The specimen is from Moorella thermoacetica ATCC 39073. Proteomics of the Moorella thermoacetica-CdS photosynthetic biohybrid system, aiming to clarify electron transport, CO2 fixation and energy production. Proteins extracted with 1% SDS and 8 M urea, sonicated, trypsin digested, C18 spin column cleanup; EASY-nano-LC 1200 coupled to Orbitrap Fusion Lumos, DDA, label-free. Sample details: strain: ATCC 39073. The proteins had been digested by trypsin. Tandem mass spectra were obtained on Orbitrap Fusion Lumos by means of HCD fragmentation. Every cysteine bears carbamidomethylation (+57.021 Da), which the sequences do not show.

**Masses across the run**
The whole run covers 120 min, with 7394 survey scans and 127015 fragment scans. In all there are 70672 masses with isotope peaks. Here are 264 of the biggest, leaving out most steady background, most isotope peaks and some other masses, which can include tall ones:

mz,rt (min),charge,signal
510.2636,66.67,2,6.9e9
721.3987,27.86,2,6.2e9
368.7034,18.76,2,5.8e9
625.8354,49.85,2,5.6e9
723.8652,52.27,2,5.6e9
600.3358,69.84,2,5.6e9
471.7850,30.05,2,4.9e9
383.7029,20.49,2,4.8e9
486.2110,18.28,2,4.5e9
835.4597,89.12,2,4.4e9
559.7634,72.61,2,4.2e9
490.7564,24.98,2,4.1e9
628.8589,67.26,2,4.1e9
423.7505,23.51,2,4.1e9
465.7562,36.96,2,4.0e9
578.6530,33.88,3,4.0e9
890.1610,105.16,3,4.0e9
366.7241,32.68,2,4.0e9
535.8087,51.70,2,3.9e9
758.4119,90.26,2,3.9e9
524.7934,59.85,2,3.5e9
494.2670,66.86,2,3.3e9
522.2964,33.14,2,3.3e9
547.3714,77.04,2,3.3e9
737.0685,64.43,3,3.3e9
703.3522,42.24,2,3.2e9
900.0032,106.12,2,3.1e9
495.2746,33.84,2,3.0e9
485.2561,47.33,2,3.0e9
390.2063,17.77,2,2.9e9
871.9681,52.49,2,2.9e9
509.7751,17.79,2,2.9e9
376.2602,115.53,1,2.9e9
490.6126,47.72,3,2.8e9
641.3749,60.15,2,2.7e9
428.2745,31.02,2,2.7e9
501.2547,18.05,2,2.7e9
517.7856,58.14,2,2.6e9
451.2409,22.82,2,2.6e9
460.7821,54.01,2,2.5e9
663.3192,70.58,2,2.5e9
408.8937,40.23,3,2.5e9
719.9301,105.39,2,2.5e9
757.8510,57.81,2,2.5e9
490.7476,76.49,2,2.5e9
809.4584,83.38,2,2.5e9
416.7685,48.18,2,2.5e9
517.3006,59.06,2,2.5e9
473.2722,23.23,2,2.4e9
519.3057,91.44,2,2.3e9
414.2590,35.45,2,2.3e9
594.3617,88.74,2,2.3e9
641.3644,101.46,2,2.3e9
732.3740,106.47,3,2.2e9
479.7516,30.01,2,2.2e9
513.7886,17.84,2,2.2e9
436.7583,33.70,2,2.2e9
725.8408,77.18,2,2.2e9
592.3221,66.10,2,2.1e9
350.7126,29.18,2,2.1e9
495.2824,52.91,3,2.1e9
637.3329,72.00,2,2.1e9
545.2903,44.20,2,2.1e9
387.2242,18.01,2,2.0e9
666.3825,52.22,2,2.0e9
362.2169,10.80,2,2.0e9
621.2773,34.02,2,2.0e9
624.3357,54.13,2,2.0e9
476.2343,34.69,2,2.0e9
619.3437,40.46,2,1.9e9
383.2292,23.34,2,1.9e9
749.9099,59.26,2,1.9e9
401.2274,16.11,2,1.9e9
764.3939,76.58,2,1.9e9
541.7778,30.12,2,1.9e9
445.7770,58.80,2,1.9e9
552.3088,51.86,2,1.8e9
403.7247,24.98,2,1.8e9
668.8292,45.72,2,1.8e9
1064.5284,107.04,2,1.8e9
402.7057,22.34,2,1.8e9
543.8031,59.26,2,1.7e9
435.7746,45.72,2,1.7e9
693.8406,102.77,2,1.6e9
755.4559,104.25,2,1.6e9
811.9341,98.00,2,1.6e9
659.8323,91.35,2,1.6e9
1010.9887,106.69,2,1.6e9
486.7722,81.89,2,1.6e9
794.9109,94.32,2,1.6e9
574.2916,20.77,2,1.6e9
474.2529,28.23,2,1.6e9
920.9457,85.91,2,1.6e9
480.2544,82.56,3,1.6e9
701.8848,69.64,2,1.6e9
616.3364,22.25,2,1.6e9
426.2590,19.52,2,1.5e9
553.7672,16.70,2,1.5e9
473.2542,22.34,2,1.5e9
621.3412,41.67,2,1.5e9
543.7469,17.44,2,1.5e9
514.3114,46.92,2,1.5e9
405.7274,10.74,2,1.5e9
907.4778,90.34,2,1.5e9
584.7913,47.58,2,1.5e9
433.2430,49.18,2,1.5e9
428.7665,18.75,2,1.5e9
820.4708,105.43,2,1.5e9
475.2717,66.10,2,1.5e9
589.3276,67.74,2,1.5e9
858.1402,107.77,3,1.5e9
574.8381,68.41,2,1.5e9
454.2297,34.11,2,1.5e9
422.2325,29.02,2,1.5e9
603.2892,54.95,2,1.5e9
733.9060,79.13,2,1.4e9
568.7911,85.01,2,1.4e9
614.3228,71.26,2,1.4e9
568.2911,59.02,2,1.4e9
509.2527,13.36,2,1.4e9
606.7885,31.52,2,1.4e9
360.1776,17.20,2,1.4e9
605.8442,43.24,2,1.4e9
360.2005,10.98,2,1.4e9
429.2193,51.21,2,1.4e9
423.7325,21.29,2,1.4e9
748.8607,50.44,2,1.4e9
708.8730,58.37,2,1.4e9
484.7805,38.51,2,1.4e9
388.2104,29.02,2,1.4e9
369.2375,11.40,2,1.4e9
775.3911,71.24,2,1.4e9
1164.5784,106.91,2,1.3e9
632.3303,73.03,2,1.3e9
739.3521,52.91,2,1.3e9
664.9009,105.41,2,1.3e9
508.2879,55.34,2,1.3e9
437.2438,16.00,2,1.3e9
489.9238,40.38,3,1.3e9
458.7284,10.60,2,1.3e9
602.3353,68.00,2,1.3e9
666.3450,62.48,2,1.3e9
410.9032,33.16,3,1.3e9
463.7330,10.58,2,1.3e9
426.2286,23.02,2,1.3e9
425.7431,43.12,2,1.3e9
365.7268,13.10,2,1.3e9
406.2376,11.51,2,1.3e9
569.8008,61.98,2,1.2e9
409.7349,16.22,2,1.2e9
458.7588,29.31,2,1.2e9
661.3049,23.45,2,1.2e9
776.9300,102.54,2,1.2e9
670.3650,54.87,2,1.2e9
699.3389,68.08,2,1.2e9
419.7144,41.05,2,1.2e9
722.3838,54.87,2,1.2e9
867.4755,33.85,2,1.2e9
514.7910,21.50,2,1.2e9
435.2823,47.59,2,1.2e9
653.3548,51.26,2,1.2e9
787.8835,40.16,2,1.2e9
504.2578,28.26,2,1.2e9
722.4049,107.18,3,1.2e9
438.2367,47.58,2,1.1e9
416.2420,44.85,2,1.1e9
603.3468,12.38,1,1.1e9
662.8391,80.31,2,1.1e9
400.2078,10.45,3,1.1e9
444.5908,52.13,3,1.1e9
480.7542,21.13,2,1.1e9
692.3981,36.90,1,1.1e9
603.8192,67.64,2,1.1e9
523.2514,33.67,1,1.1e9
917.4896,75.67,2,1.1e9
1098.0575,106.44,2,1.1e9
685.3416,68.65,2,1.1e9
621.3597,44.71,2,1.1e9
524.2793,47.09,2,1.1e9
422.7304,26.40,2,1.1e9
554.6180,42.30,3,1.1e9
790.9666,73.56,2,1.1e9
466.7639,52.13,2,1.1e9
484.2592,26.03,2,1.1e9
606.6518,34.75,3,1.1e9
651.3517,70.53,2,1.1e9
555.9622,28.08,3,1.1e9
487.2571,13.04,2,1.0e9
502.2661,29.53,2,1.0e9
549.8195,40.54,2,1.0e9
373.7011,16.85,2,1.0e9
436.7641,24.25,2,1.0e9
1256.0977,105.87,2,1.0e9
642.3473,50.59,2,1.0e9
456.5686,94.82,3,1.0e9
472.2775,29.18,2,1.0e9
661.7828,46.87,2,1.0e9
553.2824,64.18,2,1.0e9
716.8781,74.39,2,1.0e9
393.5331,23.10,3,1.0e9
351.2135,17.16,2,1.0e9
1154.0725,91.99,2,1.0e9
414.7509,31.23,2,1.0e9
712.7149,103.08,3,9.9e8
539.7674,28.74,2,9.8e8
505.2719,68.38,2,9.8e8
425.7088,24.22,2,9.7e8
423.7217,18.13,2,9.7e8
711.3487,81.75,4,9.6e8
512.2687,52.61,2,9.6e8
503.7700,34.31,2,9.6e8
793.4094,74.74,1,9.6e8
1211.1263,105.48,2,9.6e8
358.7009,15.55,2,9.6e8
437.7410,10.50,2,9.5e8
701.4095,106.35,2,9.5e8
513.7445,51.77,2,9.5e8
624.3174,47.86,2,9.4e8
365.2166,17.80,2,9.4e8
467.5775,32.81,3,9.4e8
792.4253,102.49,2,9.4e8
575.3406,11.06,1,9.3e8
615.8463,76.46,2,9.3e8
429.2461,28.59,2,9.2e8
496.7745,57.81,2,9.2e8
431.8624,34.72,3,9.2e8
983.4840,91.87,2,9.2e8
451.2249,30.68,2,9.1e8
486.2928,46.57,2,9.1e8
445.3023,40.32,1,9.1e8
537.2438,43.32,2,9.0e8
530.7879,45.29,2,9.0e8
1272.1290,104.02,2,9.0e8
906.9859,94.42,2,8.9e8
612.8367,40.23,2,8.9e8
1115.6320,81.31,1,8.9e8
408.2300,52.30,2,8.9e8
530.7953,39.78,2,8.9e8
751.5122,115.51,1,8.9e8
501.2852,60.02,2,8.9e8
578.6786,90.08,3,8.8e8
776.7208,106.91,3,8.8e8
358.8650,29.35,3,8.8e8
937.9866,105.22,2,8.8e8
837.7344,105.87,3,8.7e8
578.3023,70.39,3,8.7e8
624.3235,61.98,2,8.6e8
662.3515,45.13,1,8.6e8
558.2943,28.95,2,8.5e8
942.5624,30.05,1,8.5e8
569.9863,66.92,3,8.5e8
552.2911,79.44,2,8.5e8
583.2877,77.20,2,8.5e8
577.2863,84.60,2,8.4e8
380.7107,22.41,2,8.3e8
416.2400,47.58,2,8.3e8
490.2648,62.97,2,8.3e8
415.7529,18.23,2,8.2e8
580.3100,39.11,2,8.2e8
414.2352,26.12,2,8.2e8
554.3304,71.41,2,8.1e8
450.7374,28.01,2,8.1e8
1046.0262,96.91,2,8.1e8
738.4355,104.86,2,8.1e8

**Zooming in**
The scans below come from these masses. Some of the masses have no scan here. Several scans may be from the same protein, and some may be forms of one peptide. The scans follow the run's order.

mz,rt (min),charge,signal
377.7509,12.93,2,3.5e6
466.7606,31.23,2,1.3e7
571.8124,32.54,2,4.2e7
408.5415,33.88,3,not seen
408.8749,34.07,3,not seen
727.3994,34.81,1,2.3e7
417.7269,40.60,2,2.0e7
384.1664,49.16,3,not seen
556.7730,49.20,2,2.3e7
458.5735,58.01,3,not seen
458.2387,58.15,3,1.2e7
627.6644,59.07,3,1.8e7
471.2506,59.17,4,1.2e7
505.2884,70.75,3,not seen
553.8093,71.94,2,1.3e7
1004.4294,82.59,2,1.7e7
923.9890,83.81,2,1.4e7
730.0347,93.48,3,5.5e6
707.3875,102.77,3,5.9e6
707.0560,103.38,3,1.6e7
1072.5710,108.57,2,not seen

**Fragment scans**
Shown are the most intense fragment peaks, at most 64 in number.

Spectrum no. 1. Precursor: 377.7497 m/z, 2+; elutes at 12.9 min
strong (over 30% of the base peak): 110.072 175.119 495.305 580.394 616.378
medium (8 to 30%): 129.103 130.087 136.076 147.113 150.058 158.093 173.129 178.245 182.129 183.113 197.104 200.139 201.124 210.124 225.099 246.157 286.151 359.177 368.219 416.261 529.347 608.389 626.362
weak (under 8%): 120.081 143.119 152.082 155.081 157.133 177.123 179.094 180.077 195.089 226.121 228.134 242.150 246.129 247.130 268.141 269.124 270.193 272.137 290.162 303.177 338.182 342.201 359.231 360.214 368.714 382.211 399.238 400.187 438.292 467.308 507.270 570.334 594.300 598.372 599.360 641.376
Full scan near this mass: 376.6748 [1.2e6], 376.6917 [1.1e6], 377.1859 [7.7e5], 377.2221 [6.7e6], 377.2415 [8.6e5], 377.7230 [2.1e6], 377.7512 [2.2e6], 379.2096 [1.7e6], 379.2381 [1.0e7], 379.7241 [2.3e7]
Hits:
- RLPAGIK | 45%
- RLPAGLK | 45%
Protein: Imidazole glycerol phosphate synthase subunit HisH (hisH, Q2RGW0)
Explained peaks (best match): y1-H2O 129.103 | y1-NH3 130.087 | y1 147.113 | b2 270.193 | a5 467.308 | b5 495.305 | a6 580.394 | b6 608.389

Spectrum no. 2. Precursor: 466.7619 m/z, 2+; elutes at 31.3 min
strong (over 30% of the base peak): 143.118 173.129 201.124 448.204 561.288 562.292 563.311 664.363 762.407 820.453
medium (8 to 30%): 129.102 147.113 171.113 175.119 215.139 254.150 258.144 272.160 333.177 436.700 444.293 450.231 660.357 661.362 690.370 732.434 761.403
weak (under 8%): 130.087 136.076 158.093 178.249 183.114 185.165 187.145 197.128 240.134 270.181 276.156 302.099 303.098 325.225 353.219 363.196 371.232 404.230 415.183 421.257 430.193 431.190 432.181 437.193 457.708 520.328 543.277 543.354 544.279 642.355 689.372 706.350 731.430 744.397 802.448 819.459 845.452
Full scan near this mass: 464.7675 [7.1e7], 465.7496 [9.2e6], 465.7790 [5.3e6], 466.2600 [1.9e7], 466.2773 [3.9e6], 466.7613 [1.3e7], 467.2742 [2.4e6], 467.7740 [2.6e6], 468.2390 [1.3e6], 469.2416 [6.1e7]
Hits:
- GITVLDGEK via the M+1 peak | 90%
Protein: ACT domain protein (Moth_0514, Q2RL45)
Explained peaks: y1-H2O 129.102 | y1-NH3 130.087 | a2 143.118 | y1 147.113 | b2 171.113 | b3-H2O 254.150 | y2-H2O 258.144 | b3 272.160 | y2 276.156 | internal-DGE 302.099 | y3 333.177 | b4-H2O 353.219 | b4 371.232 | internal-LDGE 415.183 | y4-H2O 430.193 | y4 448.204 | y5-H2O 543.277 | y5-H2O isotope 544.279 | y5 561.288 | y5 isotope 562.292 | y6 660.357 | y6 isotope 661.362 | y7 761.403 | y7 isotope 762.407

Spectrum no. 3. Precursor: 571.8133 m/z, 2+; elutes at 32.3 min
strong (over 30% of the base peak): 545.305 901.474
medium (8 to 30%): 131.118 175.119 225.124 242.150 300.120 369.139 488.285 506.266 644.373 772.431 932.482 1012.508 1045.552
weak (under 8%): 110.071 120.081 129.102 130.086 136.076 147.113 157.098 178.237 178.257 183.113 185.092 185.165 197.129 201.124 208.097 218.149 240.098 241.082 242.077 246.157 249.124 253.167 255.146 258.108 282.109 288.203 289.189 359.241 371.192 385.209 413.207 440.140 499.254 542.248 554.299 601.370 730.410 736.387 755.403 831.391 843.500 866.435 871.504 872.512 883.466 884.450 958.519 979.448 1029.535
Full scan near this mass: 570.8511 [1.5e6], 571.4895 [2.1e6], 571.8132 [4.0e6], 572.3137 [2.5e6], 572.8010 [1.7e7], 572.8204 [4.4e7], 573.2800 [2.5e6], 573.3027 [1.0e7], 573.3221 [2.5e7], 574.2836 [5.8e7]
Hits:
- LQEQVGELAR | 99%
Protein: Methionine synthase (Moth_0833, Q2RK89)
Explained peaks: internal-VG-CO 129.102 | internal-VG 157.098 | y1 175.119 | b2-NH3 225.124 | internal-QE-H2O 240.098 | b2 242.150 | y2 246.157 | internal-QE 258.108 | y3 359.241 | b3 371.192 | y4 488.285 | b4 499.254 | y9-H2O(2+) 506.266 | y5 545.305 | y6 644.373 | y7-NH3 755.403 | y7 772.431 | y8-H2O 883.466 | y8-NH3 884.450 | y8 901.474 | y9-NH3 1012.508 | y9 1029.535

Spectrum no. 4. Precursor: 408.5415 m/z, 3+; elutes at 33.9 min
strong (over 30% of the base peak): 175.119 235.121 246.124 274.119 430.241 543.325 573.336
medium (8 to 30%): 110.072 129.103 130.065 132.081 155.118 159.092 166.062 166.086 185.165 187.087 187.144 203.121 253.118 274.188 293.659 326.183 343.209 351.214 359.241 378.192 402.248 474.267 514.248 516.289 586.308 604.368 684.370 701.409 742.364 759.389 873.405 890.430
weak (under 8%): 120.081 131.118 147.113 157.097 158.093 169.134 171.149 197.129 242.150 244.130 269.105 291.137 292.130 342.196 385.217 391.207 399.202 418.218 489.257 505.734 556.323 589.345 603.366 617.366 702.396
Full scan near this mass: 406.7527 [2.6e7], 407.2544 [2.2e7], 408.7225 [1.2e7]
Hits:
- VPHMGWNQVR | 99%
Protein: Imidazole glycerol phosphate synthase subunit HisH (hisH, Q2RGW0)
Explained peaks: immonium H 110.072 | y1-NH3 158.093 | immonium W 159.092 | a2 169.134 | y1 175.119 | b2 197.129 | y2 274.188 | y3-NH3 385.217 | y3 402.248 | y8-NH3(2+) 505.734 | y8(2+) 514.248 | y4 516.289 | y6-NH3 742.364 | y6 759.389 | y7-NH3 873.405 | y7 890.430

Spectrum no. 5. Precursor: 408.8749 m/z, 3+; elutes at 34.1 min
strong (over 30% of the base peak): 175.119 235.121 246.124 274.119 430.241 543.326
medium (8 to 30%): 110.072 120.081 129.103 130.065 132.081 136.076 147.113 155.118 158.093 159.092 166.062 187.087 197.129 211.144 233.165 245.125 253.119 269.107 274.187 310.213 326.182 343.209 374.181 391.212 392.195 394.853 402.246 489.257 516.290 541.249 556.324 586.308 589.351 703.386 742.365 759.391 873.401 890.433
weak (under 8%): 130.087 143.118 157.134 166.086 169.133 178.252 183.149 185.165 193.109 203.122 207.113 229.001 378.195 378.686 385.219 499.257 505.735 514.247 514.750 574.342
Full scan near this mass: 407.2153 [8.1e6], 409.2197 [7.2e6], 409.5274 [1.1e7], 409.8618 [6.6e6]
Hits:
- VPHMGWNQVR via the M+1 peak | 99%
Protein: Imidazole glycerol phosphate synthase subunit HisH (hisH, Q2RGW0)
Explained peaks: immonium H 110.072 | y1-NH3 158.093 | immonium W 159.092 | a2 169.133 | y1 175.119 | b2 197.129 | y2 274.187 | y3-NH3 385.219 | y3 402.246 | y8-NH3(2+) 505.735 | y8(2+) 514.247 | y8(2+) isotope 514.750 | y4 516.290 | y6-NH3 742.365 | y6 759.391 | y7-NH3 873.401 | y7 890.433

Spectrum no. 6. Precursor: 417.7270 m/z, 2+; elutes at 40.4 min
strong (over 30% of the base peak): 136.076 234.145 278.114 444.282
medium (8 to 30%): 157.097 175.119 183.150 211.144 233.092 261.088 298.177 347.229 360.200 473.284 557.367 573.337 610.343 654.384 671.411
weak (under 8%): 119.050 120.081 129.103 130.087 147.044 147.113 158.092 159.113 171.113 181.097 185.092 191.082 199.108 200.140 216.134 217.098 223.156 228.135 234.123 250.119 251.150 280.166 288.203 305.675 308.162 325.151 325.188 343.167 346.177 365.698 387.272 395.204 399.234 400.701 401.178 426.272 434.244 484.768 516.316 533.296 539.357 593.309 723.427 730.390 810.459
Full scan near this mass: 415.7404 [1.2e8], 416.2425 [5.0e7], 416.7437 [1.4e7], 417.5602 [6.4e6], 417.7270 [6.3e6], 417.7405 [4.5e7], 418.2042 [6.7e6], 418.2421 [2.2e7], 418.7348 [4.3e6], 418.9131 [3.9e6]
Hits:
- NFGELVR | 90%
Protein: Imidazole glycerol phosphate synthase subunit HisH (hisH, Q2RGW0)
Explained peaks: immonium F 120.081 | y1-NH3 158.092 | y1 175.119 | a2 234.123 | y3 387.272 | y4 516.316 | y5 573.337
Further peaks fit a co-eluting peptide: YNLPLSK, 2+, precursor 417.74. Ions: y1 147.113 | y2 234.145 | b2 278.114 | y3 347.229 | y4 444.282 | y5 557.367 | y6 671.411

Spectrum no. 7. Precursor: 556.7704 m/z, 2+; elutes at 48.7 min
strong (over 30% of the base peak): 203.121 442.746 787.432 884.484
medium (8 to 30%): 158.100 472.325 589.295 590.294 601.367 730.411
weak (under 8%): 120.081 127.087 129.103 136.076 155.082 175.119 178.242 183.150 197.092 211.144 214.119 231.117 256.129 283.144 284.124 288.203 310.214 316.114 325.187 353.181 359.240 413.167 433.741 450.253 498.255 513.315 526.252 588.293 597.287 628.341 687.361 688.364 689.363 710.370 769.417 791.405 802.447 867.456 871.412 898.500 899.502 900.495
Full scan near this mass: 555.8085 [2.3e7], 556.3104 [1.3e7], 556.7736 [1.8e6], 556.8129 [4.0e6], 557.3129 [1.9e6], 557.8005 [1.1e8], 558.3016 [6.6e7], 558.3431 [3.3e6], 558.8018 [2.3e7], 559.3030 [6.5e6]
Hits:
- SSFYDPQLR | 90%
Protein: Methionine synthase (Moth_0833, Q2RK89)
Explained peaks: immonium F 120.081 | immonium Y 136.076 | y1 175.119 | y2 288.203 | y4 513.315 | y5 628.341 | y6 791.405

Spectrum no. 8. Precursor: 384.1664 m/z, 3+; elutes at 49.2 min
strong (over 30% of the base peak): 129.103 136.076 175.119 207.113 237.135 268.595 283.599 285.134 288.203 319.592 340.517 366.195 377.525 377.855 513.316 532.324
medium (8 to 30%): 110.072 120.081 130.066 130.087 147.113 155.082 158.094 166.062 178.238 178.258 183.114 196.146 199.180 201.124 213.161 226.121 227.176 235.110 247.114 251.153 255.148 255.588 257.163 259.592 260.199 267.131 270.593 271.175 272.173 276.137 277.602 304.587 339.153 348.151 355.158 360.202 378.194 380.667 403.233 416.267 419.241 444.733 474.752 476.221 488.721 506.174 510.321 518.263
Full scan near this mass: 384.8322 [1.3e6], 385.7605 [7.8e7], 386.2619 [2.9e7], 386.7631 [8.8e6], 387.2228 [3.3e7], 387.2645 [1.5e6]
Relative to scan 7, this peptide measures about 37.95 Da heavier. Shared peaks include that scan's y1, y2 and y4.
Hits:
- SSFYDPQLR with a calcium ion in place of two protons (+37.947 Da); the site is not settled | 90%
Protein: Methionine synthase (Moth_0833, Q2RK89)
Explained peaks: immonium F 120.081 | immonium Y 136.076 | y1-NH3 158.094 | y1 175.119 | y4(2+) 257.163 | y2-NH3 271.175 | y2 288.203 | y8(3+) 355.158 | y3 416.267 | y7(2+) 488.721 | y4 513.316

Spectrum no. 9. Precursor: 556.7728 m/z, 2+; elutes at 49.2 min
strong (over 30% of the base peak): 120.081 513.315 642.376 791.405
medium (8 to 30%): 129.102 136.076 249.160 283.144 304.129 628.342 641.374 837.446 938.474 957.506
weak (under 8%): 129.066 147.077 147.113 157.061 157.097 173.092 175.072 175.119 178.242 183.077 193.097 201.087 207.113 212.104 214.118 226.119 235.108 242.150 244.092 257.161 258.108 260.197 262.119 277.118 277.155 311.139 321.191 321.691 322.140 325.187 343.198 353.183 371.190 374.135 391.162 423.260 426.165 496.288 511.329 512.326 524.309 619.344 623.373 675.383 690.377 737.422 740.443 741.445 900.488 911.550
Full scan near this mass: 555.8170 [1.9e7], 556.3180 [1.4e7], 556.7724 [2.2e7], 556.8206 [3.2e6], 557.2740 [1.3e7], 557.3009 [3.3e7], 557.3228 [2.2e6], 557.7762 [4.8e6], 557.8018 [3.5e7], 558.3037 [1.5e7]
The same precursor as scan 7 and at about the same time. Shared peaks include that scan's y1, y4, y5 and y6.
Hits:
- SSFYDPQLR | 99%
Protein: Methionine synthase (Moth_0833, Q2RK89)
Explained peaks: immonium F 120.081 | immonium Y 136.076 | a2 147.077 | b2-H2O 157.061 | b2 175.072 | y1 175.119 | internal-SF-CO 207.113 | internal-PQ 226.119 | internal-SF 235.108 | internal-QL 242.150 | y4(2+) 257.161 | internal-FY-CO 283.144 | b3-H2O 304.129 | internal-FY 311.139 | b3 322.140 | internal-FYD 426.165 | y4-NH3 496.288 | y4 513.315 | y5 628.342 | y6 791.405 | y7 938.474

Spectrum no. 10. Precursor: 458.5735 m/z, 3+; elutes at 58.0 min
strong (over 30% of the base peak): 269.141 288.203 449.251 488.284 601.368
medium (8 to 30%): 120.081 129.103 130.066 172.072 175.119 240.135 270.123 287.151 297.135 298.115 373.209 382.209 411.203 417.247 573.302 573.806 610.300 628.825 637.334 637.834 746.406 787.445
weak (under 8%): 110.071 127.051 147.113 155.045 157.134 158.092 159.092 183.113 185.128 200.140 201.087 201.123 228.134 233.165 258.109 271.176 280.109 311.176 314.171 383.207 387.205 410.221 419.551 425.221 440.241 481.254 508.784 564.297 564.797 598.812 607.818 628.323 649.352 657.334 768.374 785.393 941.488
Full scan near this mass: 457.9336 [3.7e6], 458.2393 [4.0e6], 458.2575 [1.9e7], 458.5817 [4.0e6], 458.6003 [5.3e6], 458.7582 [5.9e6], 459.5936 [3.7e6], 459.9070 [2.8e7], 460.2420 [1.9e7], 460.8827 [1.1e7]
Hits:
- GNLFGVQFHPEK via the M+1 peak | 90%
Protein: Imidazole glycerol phosphate synthase subunit HisH (hisH, Q2RGW0)
Explained peaks: immonium H 110.071 | immonium F 120.081 | y1-H2O 129.103 | y2-NH3(2+) 130.066 | y1 147.113 | b2-NH3 155.045 | b2 172.072 | y3 373.209 | y5 657.334 | y6-NH3 768.374 | y6 785.393 | y8 941.488

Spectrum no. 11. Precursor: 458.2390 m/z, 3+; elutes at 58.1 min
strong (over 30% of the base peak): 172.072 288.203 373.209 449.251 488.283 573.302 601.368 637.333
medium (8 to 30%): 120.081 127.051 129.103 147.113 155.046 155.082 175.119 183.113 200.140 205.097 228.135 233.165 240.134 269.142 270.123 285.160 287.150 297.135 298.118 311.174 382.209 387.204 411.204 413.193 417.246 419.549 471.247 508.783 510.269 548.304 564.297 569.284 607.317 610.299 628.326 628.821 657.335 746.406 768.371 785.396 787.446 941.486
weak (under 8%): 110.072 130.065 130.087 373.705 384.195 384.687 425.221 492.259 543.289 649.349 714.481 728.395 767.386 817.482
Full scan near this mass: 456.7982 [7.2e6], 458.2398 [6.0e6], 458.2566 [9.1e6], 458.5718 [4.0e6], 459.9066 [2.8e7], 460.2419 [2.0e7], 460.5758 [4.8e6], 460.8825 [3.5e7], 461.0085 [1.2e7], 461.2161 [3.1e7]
Hits:
- GNLFGVQFHPEK | 99%
Protein: Imidazole glycerol phosphate synthase subunit HisH (hisH, Q2RGW0)
Explained peaks: immonium H 110.072 | immonium F 120.081 | y1-H2O 129.103 | y1-NH3 130.087 | y1 147.113 | b2-NH3 155.046 | b2 172.072 | y3 373.209 | y6-H2O(2+) 384.195 | y6-NH3(2+) 384.687 | internal-QFH 413.193 | y8(2+) 471.247 | y4-H2O 492.259 | y4 510.269 | y5 657.335 | y6-H2O 767.386 | y6-NH3 768.371 | y6 785.396 | y8 941.486
Further peaks fit a co-eluting peptide: QWLAEIR, 2+, precursor 458.26. Ions: y1 175.119 | y2 288.203 | y3 417.246 | y4 488.283 | y5 601.368 | y6 787.446

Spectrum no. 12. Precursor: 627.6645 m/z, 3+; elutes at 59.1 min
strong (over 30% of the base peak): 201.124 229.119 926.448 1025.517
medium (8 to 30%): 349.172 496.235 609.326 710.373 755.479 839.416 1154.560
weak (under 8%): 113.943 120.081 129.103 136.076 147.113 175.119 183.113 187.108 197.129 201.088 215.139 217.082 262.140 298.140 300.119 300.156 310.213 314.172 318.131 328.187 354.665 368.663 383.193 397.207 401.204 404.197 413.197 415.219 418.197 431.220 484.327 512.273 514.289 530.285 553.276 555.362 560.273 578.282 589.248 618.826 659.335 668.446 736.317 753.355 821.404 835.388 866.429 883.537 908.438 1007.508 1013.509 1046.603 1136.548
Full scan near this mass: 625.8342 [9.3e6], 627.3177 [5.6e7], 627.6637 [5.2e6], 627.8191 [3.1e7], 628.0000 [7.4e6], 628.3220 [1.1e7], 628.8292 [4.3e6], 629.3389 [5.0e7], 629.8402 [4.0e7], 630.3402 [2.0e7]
Hits:
- GHQEHFVYQSLAPLVR | 90%
Protein: Methionine synthase (Moth_0833, Q2RK89)
Explained peaks: immonium F 120.081 | immonium Y 136.076 | y1 175.119 | b6(2+) 368.663 | b7(2+) 418.197 | y4 484.327 | y5 555.362 | b5 589.248 | y6 668.446 | b6 736.317 | y7 755.479 | b7 835.388 | y8 883.537 | y9 1046.603
Further peaks fit a co-eluting peptide: VEVSETLFSDK, 2+, precursor 627.32. Ions: y1 147.113 | b2 229.119 | y2 262.140 | b3 328.187 | y3 349.172 | b4 415.219 | y5 609.326 | y6 710.373 | y7 839.416 | y8 926.448 | y9 1025.517 | y10 1154.560

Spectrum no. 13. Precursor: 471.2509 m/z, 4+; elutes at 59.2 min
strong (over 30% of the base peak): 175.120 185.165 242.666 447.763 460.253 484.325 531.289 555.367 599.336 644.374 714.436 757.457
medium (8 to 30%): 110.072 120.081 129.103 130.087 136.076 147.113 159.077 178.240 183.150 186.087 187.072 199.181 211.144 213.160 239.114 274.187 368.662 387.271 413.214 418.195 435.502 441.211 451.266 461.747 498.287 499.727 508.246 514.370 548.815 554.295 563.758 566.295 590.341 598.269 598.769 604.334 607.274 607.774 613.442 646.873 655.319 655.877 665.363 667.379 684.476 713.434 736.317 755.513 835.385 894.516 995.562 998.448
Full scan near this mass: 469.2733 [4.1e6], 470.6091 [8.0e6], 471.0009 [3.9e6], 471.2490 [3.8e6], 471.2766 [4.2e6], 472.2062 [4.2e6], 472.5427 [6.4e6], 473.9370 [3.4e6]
Hits:
- GHQEHFVYQSLAPLVR via the M+1 peak | 98%
Protein: Methionine synthase (Moth_0833, Q2RK89)
Explained peaks: immonium H 110.072 | immonium F 120.081 | immonium Y 136.076 | y1 175.120 | y4(2+) 242.666 | y2 274.187 | b6(2+) 368.662 | y3 387.271 | b7(2+) 418.195 | y4 484.325 | b8(2+) 499.727 | y5 555.367 | b9(2+) 563.758 | b10-H2O(2+) 598.269 | b10-H2O(2+) isotope 598.769 | b10(2+) 607.274 | b10(2+) isotope 607.774 | y11(2+) 646.873 | b6 736.317 | b7 835.385 | b8 998.448

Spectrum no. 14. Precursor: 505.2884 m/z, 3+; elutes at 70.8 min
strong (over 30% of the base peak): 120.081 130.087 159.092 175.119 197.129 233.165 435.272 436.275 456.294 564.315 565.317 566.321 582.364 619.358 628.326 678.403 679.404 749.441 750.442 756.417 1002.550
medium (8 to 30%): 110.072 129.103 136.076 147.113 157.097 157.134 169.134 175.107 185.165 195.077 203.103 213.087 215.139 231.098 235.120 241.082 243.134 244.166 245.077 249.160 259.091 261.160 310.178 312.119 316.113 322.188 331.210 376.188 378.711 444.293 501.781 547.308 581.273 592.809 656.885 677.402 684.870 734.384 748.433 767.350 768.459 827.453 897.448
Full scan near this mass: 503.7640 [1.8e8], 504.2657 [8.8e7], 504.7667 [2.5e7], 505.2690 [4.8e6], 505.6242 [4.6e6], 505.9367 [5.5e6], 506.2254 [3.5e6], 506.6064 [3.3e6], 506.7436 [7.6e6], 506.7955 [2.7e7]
Hits:
- TTPVIPHWPQLPK | 90%
Protein: Methionine synthase (Moth_0833, Q2RK89)
Explained peaks: immonium H 110.072 | y1-H2O 129.103 | y1-NH3 130.087 | y1 147.113 | immonium W 159.092 | a2 175.107 | b2 203.103 | y2 244.166 | y8(2+) 501.781 | y5 582.364 | y8 1002.550
Further peaks fit a co-eluting peptide: EEALELFR, 2+, precursor 503.76. Ions: y1 175.119 | b2 259.091 | y2 322.188 | y3 435.272 | y4 564.315 | y5 677.402 | y6 748.433

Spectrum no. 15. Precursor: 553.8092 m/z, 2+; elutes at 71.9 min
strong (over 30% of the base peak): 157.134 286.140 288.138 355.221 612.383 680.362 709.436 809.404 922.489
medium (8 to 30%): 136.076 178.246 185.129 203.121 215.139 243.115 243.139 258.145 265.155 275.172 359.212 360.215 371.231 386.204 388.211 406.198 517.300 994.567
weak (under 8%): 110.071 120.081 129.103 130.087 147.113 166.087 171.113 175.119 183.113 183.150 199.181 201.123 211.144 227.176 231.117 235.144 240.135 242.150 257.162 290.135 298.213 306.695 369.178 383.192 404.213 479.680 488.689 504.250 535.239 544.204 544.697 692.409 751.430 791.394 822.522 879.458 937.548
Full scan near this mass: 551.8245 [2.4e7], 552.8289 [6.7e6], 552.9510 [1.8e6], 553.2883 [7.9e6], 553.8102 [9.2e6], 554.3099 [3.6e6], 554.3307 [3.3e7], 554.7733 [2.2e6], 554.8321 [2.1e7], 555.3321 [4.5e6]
Hits:
- ALLEYLEQK | 99%
Protein: Methionine synthase (Moth_0833, Q2RK89)
Explained peaks: y1-H2O 129.103 | y1-NH3 130.087 | immonium Y 136.076 | y1 147.113 | a2 157.134 | b2 185.129 | y2-H2O 257.162 | y2-NH3 258.145 | y2 275.172 | b3 298.213 | y3-H2O 386.204 | y3 404.213 | internal-LEY 406.198 | y4 517.300 | internal-EYLE 535.239 | y5 680.362 | y6-H2O 791.394 | y6 809.404 | y7 922.489

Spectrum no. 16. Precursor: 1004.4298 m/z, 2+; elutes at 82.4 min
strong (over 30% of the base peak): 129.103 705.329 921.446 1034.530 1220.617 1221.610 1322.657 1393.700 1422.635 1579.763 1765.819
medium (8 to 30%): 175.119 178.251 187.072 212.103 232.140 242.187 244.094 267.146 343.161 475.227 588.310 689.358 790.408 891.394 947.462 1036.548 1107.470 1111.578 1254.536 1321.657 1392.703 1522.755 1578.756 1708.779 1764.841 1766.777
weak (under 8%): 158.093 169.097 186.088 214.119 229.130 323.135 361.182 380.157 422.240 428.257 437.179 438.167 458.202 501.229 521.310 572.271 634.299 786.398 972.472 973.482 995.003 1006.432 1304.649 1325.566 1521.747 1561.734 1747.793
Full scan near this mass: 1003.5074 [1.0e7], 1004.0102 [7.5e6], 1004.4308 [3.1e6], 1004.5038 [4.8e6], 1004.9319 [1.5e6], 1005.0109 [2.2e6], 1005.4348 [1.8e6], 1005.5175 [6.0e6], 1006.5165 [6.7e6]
Hits:
- ENPGGMPAFTDADAGWTDR | 99%
Protein: Methionine synthase (Moth_0833, Q2RK89)
Explained peaks: y1-NH3 158.093 | y1 175.119 | b2 244.094 | b3-H2O 323.135 | b4-H2O 380.157 | b5-H2O 437.179 | b5-NH3 438.167 | y5 634.299 | y6 705.329 | y8 891.394 | y9 1006.432 | y10 1107.470 | y11 1254.536 | y12 1325.566 | y13 1422.635

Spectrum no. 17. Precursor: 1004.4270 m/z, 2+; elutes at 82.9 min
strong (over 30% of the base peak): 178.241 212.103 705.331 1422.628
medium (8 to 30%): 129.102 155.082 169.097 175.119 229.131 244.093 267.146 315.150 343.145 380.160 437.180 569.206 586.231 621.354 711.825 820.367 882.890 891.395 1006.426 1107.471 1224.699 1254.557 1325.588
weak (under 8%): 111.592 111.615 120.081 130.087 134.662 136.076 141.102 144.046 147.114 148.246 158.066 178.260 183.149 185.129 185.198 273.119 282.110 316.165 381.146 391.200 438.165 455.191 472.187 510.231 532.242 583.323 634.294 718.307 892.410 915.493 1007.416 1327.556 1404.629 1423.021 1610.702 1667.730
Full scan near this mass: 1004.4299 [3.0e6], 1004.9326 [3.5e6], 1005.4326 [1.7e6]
Same precursor as scan 16. Recurring here: scan 16's y5, y6, y8, y9, y10, y11, y12 and y13.
Hits:
- ENPGGMPAFTDADAGWTDR | 99%
Protein: Methionine synthase (Moth_0833, Q2RK89)
Explained peaks: immonium F 120.081 | internal-PA-CO 141.102 | internal-PG 155.082 | internal-PA 169.097 | y1 175.119 | internal-NP 212.103 | b2 244.093 | y2-NH3 273.119 | internal-PAF 316.165 | internal-PGGM 343.145 | b4-H2O 380.160 | b4-NH3 381.146 | y3 391.200 | b5-H2O 437.180 | b5-NH3 438.165 | b5 455.191 | internal-PAFTD 532.242 | b6-NH3 569.206 | b6 586.231 | y5 634.294 | y6 705.331 | y13(2+) 711.825 | y7 820.367 | y17(2+) 882.890 | y8 891.395 | y9 1006.426 | y10 1107.471 | y11 1254.557 | y12 1325.588 | y13-H2O 1404.629 | y13 1422.628 | y15 1610.702 | y16 1667.730

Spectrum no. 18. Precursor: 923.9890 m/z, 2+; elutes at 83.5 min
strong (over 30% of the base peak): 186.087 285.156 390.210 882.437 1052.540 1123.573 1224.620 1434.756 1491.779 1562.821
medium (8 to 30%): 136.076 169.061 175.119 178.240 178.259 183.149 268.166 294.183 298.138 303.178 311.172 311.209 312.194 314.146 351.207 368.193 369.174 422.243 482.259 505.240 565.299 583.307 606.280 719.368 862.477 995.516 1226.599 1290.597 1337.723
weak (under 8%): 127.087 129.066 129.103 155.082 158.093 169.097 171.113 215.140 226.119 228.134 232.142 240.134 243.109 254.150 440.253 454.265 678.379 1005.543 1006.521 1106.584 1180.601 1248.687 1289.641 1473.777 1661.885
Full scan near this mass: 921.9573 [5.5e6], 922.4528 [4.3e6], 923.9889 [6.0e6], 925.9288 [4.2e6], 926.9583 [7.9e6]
Hits:
- GQVAGPITAGLYLTDSAGR | 99%
Protein: Methionine synthase (Moth_0833, Q2RK89)
Explained peaks: internal-GP-CO 127.087 | internal-AG 129.066 | immonium Y 136.076 | internal-GP 155.082 | a2 158.093 | b2-NH3 169.061 | internal-VA 171.113 | y1 175.119 | b2 186.087 | internal-IT 215.140 | internal-AGP 226.119 | internal-QV 228.134 | y2 232.142 | internal-GPI 268.166 | b3 285.156 | internal-PIT-H2O 294.183 | y3 303.178 | internal-PIT 312.194 | y4 390.210 | internal-PITAG 440.253 | y5 505.240 | y6 606.280 | y7 719.368 | y8 882.437 | y9 995.516 | y10 1052.540 | y11 1123.573 | y12 1224.620 | y14 1434.756 | y15-H2O 1473.777 | y15 1491.779 | y16 1562.821 | y17 1661.885

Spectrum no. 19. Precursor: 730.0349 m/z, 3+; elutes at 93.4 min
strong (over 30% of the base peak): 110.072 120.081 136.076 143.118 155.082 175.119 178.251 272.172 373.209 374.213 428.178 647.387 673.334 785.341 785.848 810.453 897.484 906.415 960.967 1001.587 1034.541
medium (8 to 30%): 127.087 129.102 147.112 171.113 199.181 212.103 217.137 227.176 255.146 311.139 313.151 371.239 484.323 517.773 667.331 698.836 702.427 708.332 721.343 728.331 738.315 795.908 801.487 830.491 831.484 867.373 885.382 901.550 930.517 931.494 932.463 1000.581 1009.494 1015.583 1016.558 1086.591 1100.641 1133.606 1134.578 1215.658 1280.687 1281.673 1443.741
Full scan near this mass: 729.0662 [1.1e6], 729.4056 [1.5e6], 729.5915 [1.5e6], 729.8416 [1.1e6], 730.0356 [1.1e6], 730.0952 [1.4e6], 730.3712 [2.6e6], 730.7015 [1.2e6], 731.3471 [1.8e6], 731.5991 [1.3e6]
Hits:
- GIPGGTDFYFVHSYYIVPR | 99%
Protein: Imidazole glycerol phosphate synthase subunit HisH (hisH, Q2RGW0)
Explained peaks: immonium H 110.072 | immonium F 120.081 | internal-PG-CO 127.087 | immonium Y 136.076 | a2 143.118 | internal-PG 155.082 | b2 171.113 | y1 175.119 | internal-PGG 212.103 | y2-NH3 255.146 | y2 272.172 | internal-FY 311.139 | internal-PGGT 313.151 | y3 371.239 | internal-PGGTD 428.178 | y4 484.323 | y8(2+) 517.773 | y5 647.387 | y17(3+) 673.334 | y12(2+) 795.908 | y6 810.453 | y7 897.484 | y15(2+) 932.463 | y16(2+) 960.967 | y17(2+) 1009.494 | y8 1034.541 | y9 1133.606 | y10 1280.687 | y11 1443.741

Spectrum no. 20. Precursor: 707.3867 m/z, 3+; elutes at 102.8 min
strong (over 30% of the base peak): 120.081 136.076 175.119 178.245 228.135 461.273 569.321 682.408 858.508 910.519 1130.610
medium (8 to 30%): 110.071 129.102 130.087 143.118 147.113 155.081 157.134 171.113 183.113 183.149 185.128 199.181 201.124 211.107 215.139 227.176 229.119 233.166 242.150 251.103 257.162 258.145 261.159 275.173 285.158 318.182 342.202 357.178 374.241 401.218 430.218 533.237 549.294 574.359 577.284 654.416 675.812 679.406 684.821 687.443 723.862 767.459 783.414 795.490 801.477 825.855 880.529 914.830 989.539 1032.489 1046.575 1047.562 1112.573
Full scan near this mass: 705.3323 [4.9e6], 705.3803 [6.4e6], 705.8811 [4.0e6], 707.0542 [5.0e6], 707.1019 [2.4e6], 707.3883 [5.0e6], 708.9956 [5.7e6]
Hits:
- MRPIAIIDYGMGNLLSVQK via the M+1 peak | 99%
Protein: Imidazole glycerol phosphate synthase subunit HisH (hisH, Q2RGW0)
Explained peaks: y1-H2O 129.102 | y1-NH3 130.087 | immonium Y 136.076 | y1 147.113 | internal-IA-CO 157.134 | internal-LS-H2O 183.113 | internal-IA 185.128 | internal-II-CO 199.181 | internal-LS 201.124 | internal-II 227.176 | internal-NL 228.135 | internal-ID 229.119 | y2-H2O 257.162 | y2-NH3 258.145 | y2 275.173 | internal-GNL 285.158 | internal-IID 342.202 | y3 374.241 | y4 461.273 | b5 569.321 | y5 574.359 | a6 654.416 | b6 682.408 | y6 687.443 | b7 795.490 | y7 801.477 | y8 858.508 | b8 910.519 | y9 989.539 | y10 1046.575 | b10 1130.610

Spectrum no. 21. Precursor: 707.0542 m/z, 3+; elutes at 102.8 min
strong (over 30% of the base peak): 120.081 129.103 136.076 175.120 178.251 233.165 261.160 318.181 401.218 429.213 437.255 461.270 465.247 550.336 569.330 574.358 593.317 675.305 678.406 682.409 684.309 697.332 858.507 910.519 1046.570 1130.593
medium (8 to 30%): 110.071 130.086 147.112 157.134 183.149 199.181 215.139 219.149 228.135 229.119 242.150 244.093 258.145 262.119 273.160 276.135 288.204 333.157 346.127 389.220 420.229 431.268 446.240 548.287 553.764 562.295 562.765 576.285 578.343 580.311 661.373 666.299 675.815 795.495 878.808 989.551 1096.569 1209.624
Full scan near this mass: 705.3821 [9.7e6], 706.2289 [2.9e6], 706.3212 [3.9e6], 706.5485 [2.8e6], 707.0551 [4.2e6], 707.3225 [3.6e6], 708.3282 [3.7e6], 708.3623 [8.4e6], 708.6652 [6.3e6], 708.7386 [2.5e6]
Hits:
- MRPIAIIDYGMGNLLSVQK | 99%
Protein: Imidazole glycerol phosphate synthase subunit HisH (hisH, Q2RGW0)
Explained peaks: y1-H2O 129.103 | y1-NH3 130.086 | immonium Y 136.076 | y1 147.112 | y2-NH3 258.145 | y4 461.270 | b5 569.330 | y5 574.358 | b6 682.409 | b7 795.495 | y8 858.507 | b8 910.519 | y9 989.551 | y10 1046.570 | b10 1130.593 | y11 1209.624

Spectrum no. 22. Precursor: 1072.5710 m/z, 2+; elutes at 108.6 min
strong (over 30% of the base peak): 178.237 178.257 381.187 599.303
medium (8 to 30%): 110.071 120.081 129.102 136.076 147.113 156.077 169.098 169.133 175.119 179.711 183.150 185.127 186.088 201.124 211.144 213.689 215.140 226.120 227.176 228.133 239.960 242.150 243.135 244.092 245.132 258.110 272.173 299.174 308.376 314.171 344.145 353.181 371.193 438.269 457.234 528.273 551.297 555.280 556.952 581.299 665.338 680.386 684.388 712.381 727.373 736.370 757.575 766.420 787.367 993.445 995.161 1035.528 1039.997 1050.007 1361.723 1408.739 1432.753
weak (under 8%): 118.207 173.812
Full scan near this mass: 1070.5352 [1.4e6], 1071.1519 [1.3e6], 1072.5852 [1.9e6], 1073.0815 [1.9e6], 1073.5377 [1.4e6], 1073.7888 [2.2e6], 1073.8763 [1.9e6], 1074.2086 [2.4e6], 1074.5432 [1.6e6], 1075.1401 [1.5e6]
Hits:
- DDLLAALAGVVAGIEAGGGLPGAH | 99%
Protein: Methionine synthase (Moth_0833, Q2RK89)
Explained peaks: immonium H 110.071 | y1 156.077 | internal-AGG 186.088 | internal-PGA 226.120 | internal-AGV 228.133 | internal-LAG 242.150 | internal-EAG 258.110 | internal-IEA 314.171 | b3 344.145 | internal-AGIE 371.193 | y4 381.187 | b4 457.234 | b5 528.273 | y6 551.297 | b6-H2O 581.299 | b6 599.303 | y8 665.338 | b7 712.381 | y9 736.370 | y12 1035.528 | y16 1361.723 | y17 1432.753

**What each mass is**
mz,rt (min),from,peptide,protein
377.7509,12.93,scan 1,RLPAGIK (I or L uncertain),hisH
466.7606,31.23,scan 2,GITVLDGEK via the M+1 peak,ACT domain protein (Q2RL45)
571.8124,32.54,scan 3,LQEQVGELAR,Methionine synthase (Q2RK89)
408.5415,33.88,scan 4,VPHMGWNQVR,hisH
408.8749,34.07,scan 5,VPHMGWNQVR via the M+1 peak,hisH
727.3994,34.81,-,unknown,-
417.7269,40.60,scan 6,NFGELVR,hisH
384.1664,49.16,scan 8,"SSFYDPQLR and a calcium ion in place of two protons (+37.947 Da), position not fixed by the fragments",Methionine synthase (Q2RK89)
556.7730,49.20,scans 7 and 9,SSFYDPQLR,Methionine synthase (Q2RK89)
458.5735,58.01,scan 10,GNLFGVQFHPEK via the M+1 peak,hisH
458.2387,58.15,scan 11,GNLFGVQFHPEK,hisH
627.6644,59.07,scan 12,GHQEHFVYQSLAPLVR,Methionine synthase (Q2RK89)
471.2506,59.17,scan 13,GHQEHFVYQSLAPLVR via the M+1 peak,Methionine synthase (Q2RK89)
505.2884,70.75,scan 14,TTPVIPHWPQLPK,Methionine synthase (Q2RK89)
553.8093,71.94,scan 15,ALLEYLEQK,Methionine synthase (Q2RK89)
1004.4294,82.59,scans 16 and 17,ENPGGMPAFTDADAGWTDR,Methionine synthase (Q2RK89)
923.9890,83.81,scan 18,GQVAGPITAGLYLTDSAGR,Methionine synthase (Q2RK89)
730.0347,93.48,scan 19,GIPGGTDFYFVHSYYIVPR,hisH
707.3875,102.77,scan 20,MRPIAIIDYGMGNLLSVQK via the M+1 peak,hisH
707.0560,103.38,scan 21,MRPIAIIDYGMGNLLSVQK,hisH
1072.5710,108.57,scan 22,DDLLAALAGVVAGIEAGGGLPGAH,Methionine synthase (Q2RK89)

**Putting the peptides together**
- Scans 1, 4, 5, 6, 10, 11, 19, 20 and 21: 6 peptides of Imidazole glycerol phosphate synthase subunit HisH (hisH, Q2RGW0). These scans cover residues 1-19, 109-125, 135-153, 175-186 and 197-203 of its 210 residues.
- Scans 3, 7, 8, 9, 12, 13, 14, 15, 16, 17, 18 and 22: 8 peptides of Methionine synthase (Moth_0833, Q2RK89). These scans cover residues 30-42, 44-59, 65-83, 117-125, 135-162, 210-233 and 302-311 of its 355 residues.